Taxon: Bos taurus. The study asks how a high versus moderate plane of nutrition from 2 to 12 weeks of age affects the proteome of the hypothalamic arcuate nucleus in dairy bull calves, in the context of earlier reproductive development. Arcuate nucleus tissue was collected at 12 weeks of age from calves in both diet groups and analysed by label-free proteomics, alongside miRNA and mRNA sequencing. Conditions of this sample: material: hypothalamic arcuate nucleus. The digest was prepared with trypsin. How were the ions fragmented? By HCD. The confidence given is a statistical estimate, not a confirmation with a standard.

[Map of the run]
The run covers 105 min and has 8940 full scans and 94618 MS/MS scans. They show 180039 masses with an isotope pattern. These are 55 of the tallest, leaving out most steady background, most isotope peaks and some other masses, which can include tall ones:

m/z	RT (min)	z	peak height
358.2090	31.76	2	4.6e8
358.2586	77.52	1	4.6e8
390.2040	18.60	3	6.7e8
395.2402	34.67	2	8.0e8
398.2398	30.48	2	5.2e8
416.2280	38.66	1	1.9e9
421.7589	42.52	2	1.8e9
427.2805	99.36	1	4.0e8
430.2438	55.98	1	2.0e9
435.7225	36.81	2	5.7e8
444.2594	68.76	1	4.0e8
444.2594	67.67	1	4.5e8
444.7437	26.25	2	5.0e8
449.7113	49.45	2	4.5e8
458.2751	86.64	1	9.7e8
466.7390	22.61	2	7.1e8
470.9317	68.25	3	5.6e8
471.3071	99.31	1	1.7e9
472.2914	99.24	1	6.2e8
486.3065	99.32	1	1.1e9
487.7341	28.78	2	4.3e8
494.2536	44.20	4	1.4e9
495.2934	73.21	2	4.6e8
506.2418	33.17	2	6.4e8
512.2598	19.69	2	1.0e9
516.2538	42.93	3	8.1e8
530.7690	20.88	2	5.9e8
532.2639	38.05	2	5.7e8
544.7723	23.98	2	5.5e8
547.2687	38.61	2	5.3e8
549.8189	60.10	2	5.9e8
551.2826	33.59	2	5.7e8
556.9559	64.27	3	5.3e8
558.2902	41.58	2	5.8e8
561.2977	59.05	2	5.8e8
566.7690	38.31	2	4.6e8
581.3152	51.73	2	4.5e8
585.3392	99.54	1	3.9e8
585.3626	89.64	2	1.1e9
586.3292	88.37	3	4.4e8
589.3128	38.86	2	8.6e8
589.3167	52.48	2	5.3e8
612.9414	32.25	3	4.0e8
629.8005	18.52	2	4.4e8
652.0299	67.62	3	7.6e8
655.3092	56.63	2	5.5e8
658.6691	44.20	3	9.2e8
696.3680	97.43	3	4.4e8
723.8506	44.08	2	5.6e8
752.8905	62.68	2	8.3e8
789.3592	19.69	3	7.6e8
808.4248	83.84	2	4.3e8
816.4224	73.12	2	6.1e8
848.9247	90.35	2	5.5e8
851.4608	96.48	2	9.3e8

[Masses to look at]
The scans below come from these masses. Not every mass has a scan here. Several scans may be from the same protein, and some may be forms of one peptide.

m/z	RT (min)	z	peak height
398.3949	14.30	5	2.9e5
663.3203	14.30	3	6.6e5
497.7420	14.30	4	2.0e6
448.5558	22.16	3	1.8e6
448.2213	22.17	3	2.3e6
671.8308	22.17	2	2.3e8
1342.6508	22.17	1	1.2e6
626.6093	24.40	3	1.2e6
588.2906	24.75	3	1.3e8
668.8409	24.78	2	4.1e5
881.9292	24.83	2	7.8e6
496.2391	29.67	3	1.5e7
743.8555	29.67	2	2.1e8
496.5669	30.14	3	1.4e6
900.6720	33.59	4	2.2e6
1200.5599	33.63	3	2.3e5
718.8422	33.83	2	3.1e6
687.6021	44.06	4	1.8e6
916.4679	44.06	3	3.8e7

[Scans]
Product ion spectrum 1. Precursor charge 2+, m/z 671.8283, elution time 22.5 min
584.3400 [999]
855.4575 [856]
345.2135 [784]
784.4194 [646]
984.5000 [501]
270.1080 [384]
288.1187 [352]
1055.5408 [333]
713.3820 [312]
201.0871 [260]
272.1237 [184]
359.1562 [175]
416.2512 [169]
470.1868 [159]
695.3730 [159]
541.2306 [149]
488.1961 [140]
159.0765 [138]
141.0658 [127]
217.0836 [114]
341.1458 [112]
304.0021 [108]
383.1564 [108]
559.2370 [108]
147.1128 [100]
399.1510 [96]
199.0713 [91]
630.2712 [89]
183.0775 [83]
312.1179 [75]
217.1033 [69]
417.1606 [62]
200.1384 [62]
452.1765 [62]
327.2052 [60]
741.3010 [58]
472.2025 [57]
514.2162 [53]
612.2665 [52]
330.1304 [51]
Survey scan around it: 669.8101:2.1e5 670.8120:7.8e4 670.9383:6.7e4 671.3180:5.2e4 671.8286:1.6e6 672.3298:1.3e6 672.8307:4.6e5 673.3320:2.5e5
Sequences that fit:
1) ASEAEAAEPAAPTK [99%]
What each peak is: b2-H2O at 141.0658 | y1 at 147.1128 | b2 at 159.0765 | int EA-H2O at 183.0775 | int SE-H2O at 199.0713 | int EA at 201.0871 | int SE at 217.0836 | b3-H2O at 270.1080 | int AEA at 272.1237 | b3 at 288.1187 | int EAE-H2O at 312.1179 | y3-H2O at 327.2052 | int EAE at 330.1304 | b4-H2O at 341.1458 | y3 at 345.2135 | b4 at 359.1562 | y4 at 416.2512 | int SEAE at 417.1606 | b5-H2O at 470.1868 | b5 at 488.1961 | b6-H2O at 541.2306 | b6 at 559.2370 | y6 at 584.3400 | b7-H2O at 612.2665 | b7 at 630.2712 | y7-H2O at 695.3730 | y7 at 713.3820 | b8-H2O at 741.3010 | y8 at 784.4194 | y9 at 855.4575 | y10 at 984.5000 | y11 at 1055.5408

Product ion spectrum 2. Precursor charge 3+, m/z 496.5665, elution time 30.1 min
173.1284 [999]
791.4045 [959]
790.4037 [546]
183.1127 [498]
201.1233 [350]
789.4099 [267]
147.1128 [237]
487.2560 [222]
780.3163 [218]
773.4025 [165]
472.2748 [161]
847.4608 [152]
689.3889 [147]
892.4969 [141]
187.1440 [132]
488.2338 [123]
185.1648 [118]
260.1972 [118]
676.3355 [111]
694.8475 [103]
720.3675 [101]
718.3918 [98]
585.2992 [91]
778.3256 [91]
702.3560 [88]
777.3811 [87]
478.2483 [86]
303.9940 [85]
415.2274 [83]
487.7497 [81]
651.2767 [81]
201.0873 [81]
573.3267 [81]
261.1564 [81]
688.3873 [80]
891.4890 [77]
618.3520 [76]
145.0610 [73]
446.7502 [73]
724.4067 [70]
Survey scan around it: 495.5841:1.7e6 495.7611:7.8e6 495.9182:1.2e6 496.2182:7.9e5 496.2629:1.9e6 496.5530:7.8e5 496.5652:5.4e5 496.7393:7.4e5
Sequences that fit:
1) EN[+0.9840]EAQAAAETPEVK [55%]
2) ENEAQ[+0.9840]AAAETPEVK [20%]
What each peak is, taking the likeliest candidate: y1 at 147.1128 | y4 at 472.2748 | y5 at 573.3267 | y6 at 702.3560 | y7 at 773.4025

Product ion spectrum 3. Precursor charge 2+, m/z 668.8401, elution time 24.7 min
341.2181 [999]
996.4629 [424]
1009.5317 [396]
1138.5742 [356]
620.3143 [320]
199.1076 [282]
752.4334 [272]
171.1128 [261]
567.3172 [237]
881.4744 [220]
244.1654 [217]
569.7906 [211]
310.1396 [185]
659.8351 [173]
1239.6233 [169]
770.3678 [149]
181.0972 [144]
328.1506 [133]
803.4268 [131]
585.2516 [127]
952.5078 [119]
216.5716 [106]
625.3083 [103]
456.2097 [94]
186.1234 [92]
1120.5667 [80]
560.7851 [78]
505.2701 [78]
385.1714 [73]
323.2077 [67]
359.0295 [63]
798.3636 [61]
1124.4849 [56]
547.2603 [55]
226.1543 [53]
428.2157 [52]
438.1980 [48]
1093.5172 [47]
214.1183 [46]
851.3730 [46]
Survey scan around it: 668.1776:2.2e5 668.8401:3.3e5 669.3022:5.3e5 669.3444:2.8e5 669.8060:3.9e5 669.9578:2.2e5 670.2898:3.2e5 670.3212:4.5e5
Sequences that fit:
1) PTEGAEGKPEPPK [99%]
What each peak is: a2 at 171.1128 | b2-H2O at 181.0972 | int GK at 186.1234 | b2 at 199.1076 | y2-H2O at 226.1543 | y2 at 244.1654 | b3-H2O at 310.1396 | y3-H2O at 323.2077 | b3 at 328.1506 | y3 at 341.2181 | b4 at 385.1714 | a5 at 428.2157 | b5-H2O at 438.1980 | b5 at 456.2097 | y10^2 at 505.2701 | b11^2 at 547.2603 | y11-H2O^2 at 560.7851 | y5 at 567.3172 | y11^2 at 569.7906 | b6 at 585.2516 | y12^2 at 620.3143 | parent-H2O^2 at 659.8351 | y7 at 752.4334 | b8 at 770.3678 | y8 at 881.4744 | y9 at 952.5078 | b10 at 996.4629 | y10 at 1009.5317 | b11 at 1093.5172 | y11-H2O at 1120.5667 | y11 at 1138.5742 | y12 at 1239.6233

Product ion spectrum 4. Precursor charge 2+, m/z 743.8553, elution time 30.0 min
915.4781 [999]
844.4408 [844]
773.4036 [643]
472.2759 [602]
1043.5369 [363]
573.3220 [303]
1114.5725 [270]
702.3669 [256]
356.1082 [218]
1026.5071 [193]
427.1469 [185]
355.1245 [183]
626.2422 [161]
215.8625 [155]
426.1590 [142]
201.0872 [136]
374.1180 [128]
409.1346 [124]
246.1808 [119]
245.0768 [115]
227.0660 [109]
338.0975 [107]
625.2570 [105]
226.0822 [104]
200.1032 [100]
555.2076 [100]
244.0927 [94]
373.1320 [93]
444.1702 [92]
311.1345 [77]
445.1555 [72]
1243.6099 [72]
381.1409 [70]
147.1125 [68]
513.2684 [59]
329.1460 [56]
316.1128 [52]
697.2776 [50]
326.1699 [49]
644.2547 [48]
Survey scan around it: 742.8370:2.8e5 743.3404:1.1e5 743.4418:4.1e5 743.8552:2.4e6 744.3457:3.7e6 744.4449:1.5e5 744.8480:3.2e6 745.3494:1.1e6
Sequences that fit:
1) ENEAQAAAETPEVK [99%]
What each peak is: y1 at 147.1125 | int AQ at 200.1032 | int EA at 201.0872 | b2-H2O at 226.0822 | b2-NH3 at 227.0660 | b2 at 244.0927 | y2 at 246.1808 | int EAQ-H2O at 311.1345 | int PEV at 326.1699 | int EAQ at 329.1460 | b3-H2O at 355.1245 | b3-NH3 at 356.1082 | b3 at 373.1320 | b4-H2O at 426.1590 | b4-NH3 at 427.1469 | b4 at 444.1702 | y4 at 472.2759 | y10-H2O^2 at 513.2684 | b5-NH3 at 555.2076 | y5 at 573.3220 | b6-H2O at 625.2570 | b6-NH3 at 626.2422 | b7-NH3 at 697.2776 | y6 at 702.3669 | y7 at 773.4036 | y8 at 844.4408 | y9 at 915.4781 | y10-NH3 at 1026.5071 | y10 at 1043.5369 | y11 at 1114.5725 | y12 at 1243.6099

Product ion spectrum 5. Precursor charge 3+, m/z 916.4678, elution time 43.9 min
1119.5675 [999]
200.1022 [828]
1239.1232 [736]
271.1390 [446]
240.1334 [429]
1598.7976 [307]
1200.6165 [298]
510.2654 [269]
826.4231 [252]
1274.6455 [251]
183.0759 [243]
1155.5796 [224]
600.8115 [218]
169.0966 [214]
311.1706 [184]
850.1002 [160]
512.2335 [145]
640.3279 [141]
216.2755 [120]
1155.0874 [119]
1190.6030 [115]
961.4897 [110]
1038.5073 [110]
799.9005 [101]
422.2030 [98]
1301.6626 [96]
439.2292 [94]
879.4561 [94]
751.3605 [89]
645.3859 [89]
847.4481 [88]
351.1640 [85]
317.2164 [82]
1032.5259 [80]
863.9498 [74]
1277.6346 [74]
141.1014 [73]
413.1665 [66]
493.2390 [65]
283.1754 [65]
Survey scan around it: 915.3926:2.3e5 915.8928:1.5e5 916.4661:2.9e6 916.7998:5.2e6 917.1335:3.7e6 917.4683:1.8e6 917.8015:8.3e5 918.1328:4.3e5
Sequences that fit:
1) AQAPAAPADEVKPAETPAANSDQTVAVK [99%]
What each peak is: int AP-CO at 141.1014 | int AP at 169.0966 | b2-NH3 at 183.0759 | b2 at 200.1022 | int APA at 240.1334 | b3 at 271.1390 | int APAA at 311.1706 | y3 at 317.2164 | b4-NH3 at 351.1640 | int PADE at 413.1665 | b5-NH3 at 422.2030 | b5 at 439.2292 | b6-NH3 at 493.2390 | b6 at 510.2654 | int PADEV at 512.2335 | y12^2 at 600.8115 | int PADEVK at 640.3279 | y6 at 645.3859 | y16^2 at 799.9005 | y25^3 at 826.4231 | y8 at 847.4481 | y26^3 at 850.1002 | y17^2 at 863.9498 | y9 at 961.4897 | y10 at 1032.5259 | y22^2 at 1119.5675 | y23^2 at 1155.0874 | y23^2 M+1 at 1155.5796 | y24^2 at 1190.6030 | y12 at 1200.6165 | y25^2 at 1239.1232 | y26^2 at 1274.6455 | y13 at 1301.6626 | y16 at 1598.7976

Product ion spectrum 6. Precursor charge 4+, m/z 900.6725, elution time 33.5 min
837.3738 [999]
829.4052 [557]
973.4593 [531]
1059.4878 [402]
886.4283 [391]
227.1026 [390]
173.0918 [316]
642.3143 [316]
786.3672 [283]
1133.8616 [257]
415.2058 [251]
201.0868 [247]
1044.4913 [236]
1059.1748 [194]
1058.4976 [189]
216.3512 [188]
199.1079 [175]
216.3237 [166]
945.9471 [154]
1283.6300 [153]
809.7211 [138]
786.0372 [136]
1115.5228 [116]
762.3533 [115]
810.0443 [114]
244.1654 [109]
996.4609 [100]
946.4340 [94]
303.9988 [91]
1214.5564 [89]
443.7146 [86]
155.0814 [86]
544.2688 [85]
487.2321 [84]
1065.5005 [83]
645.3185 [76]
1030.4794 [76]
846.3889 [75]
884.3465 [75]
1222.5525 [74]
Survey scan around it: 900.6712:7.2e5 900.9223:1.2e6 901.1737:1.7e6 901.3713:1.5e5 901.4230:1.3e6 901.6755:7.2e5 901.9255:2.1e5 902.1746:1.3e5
Sequences that fit:
1) AEPEPTEGAEGKPEPPKDAEQEPAAASGPSTGGDAPK [90%]
What each peak is: int GP at 155.0814 | a2 at 173.0918 | int PT at 199.1079 | b2 at 201.0868 | int EP at 227.1026 | y2 at 244.1654 | y9^2 at 415.2058 | y10^2 at 443.7146 | y11^2 at 487.2321 | y6 at 544.2688 | y15^2 at 642.3143 | y7 at 645.3185 | y17-NH3^2 at 762.3533 | y9 at 829.4052 | y10 at 886.4283 | y11 at 973.4593 | b20^2 at 1030.4794 | y12 at 1044.4913 | y33^3 at 1058.4976 | y13 at 1115.5228 | y35^3 at 1133.8616 | y15 at 1283.6300

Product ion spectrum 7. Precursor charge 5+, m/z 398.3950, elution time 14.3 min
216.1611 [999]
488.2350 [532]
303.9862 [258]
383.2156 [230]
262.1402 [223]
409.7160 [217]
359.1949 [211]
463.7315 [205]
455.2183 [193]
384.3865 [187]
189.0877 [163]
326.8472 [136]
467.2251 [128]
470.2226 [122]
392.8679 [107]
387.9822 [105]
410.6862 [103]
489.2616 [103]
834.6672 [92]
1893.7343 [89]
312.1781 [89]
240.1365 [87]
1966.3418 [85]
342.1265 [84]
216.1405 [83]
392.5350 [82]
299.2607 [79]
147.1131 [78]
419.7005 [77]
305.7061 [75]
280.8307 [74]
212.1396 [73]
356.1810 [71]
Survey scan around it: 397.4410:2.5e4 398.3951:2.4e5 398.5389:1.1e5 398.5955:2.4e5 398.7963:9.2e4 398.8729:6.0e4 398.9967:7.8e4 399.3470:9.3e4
Sequences that fit:
1) EEKPEKDAQDTTKPEDK [90%]
What each peak is: y1 at 147.1131 | y2 at 262.1402 | y6^2 at 359.1949 | y7^2 at 409.7160 | b7-H2O^2 at 419.7005 | b8-H2O^2 at 455.2183 | y8^2 at 467.2251 | y4-H2O at 470.2226 | y4 at 488.2350

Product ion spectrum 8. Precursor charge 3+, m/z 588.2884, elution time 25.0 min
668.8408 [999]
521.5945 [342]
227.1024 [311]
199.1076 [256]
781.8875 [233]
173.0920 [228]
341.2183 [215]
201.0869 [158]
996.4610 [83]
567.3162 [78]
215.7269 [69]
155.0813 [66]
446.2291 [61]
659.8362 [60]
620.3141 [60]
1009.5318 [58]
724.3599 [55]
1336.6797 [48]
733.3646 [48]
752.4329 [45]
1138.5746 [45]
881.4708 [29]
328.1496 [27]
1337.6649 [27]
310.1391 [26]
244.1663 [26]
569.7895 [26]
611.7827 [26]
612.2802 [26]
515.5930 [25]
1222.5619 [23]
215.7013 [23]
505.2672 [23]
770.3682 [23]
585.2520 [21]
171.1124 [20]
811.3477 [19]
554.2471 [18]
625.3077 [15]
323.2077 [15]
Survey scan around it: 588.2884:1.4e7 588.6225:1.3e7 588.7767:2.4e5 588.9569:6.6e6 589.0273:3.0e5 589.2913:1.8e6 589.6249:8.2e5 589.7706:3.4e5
Compared with scan 3, this peptide measures about 426.18 Da heavier. The two peak together, so the shorter may have broken off the longer in the ion source. Recurring here: scan 3's y5, y7, y8, y10, y10^2, y11, y11^2 and y12^2. Shifted by that mass: that scan's b4 to 811.3477 (b8 here).
Sequences that fit:
1) AEPEPTEGAEGKPEPPK [99%]
What each peak is: y3^2 at 171.1124 | a2 at 173.0920 | int PT at 199.1076 | b2 at 201.0869 | int EP at 227.1024 | y2 at 244.1663 | int EPT-H2O at 310.1391 | y3-H2O at 323.2077 | int EPT at 328.1496 | y3 at 341.2183 | y10^2 at 505.2672 | y15^3 at 521.5945 | int PEPTE at 554.2471 | y5 at 567.3162 | y11^2 at 569.7895 | int PTEGAE at 585.2520 | y12^2 at 620.3141 | y13-H2O^2 at 659.8362 | y13^2 at 668.8408 | y14-H2O^2 at 724.3599 | y14^2 at 733.3646 | y7 at 752.4329 | y15^2 at 781.8875 | b8 at 811.3477 | y8 at 881.4708 | y10 at 1009.5318 | y11 at 1138.5746 | y13 at 1336.6797

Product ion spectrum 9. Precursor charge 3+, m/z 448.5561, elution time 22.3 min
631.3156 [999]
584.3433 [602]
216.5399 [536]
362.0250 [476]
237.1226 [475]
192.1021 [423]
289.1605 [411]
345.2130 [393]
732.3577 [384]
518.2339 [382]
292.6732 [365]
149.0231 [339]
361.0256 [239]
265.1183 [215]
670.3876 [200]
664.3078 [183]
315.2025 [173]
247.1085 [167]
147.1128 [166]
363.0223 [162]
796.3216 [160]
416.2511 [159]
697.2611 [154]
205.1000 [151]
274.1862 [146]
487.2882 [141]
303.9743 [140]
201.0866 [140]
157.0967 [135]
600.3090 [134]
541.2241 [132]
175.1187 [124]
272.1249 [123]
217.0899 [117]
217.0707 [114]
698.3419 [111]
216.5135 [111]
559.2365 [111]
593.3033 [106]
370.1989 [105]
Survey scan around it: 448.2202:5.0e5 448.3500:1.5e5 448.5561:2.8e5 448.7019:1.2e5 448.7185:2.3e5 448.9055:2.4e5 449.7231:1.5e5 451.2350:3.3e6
Sequences that fit:
1) ASEAEAAEPAAPTK via the M+1 peak [90%]
What each peak is: y1 at 147.1128 | int AEA at 272.1249 | y6^2 at 292.6732 | y3 at 345.2130 | y4 at 416.2511 | y5 at 487.2882 | b6-H2O at 541.2241 | b6 at 559.2365 | y6 at 584.3433

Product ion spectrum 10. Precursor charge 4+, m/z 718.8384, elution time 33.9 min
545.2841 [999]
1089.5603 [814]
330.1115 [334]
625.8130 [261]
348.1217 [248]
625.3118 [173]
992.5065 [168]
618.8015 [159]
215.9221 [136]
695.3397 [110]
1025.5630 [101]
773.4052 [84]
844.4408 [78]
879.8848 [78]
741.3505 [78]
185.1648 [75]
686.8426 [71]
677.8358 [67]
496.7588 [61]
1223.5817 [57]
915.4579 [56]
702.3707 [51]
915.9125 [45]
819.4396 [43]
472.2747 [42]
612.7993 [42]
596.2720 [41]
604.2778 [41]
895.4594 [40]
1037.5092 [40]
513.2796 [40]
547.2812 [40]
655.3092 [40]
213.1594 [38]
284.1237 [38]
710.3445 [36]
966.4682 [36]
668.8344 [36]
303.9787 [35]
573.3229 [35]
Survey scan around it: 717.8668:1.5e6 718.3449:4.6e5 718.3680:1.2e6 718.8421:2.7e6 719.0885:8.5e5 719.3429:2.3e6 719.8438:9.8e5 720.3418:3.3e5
Compared with scan 4, this peptide measures about 1385.63 Da heavier. The peaks in common include that scan's y4, y5, y6, y7 and y8.
Sequences that fit:
1) KAEGAGTEEEGTPKEN[+0.9840]EAQAAAETPEVK [60%]
What each peak is: y4 at 472.2747 | y5 at 573.3229 | y6 at 702.3707 | y7 at 773.4052 | y8 at 844.4408 | b17^2 at 879.8848

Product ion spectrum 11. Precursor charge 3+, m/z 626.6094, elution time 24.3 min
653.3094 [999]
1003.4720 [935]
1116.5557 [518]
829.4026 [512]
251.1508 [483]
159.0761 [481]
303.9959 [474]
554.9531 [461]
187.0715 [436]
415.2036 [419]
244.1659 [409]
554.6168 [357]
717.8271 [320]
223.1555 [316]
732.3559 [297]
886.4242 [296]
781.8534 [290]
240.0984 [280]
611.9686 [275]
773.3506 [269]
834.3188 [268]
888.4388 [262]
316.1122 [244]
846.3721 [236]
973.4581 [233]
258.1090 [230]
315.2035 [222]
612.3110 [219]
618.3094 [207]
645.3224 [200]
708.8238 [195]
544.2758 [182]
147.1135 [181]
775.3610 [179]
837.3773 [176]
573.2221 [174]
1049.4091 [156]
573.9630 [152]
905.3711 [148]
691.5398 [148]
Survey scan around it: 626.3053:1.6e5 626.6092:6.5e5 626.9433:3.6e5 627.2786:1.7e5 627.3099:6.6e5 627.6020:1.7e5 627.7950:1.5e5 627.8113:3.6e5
Sequences that fit: unassigned

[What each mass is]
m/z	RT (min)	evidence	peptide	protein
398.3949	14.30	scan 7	EEKPEKDAQDTTKPEDK	BASP1
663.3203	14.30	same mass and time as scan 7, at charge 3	EEKPEKDAQDTTKPEDK	BASP1
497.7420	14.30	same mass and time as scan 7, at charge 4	EEKPEKDAQDTTKPEDK	BASP1
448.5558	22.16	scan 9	ASEAEAAEPAAPTK via the M+1 peak	BASP1
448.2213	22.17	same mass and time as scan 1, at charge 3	ASEAEAAEPAAPTK	BASP1
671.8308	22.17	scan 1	ASEAEAAEPAAPTK	BASP1
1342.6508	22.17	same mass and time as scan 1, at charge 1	ASEAEAAEPAAPTK	BASP1
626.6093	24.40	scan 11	unassigned	-
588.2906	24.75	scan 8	AEPEPTEGAEGKPEPPK	BASP1
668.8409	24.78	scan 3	PTEGAEGKPEPPK	BASP1
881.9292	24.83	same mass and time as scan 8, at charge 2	AEPEPTEGAEGKPEPPK	BASP1
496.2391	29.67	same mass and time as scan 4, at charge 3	ENEAQAAAETPEVK	BASP1
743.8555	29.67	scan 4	ENEAQAAAETPEVK	BASP1
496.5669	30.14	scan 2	EN[+0.9840]EAQAAAETPEVK (uncertain)	BASP1, if the peptide is right
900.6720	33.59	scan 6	AEPEPTEGAEGKPEPPKDAEQEPAAASGPSTGGDAPK	BASP1
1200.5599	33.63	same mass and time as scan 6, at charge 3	AEPEPTEGAEGKPEPPKDAEQEPAAASGPSTGGDAPK	BASP1
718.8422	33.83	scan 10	KAEGAGTEEEGTPKEN[+0.9840]EAQAAAETPEVK (uncertain)	BASP1, if the peptide is right
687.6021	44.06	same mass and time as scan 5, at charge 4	AQAPAAPADEVKPAETPAANSDQTVAVK	BASP1
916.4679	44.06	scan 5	AQAPAAPADEVKPAETPAANSDQTVAVK	BASP1

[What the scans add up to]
- Scans 1, 3, 4, 5, 6, 7, 8 and 9: 7 peptides of Brain acid soluble protein 1 (BASP1, P80724). These scans cover residues 39-52, 56-72, 88-138 and 199-226 of its 227 residues. Scans 2 and 10 may belong here too.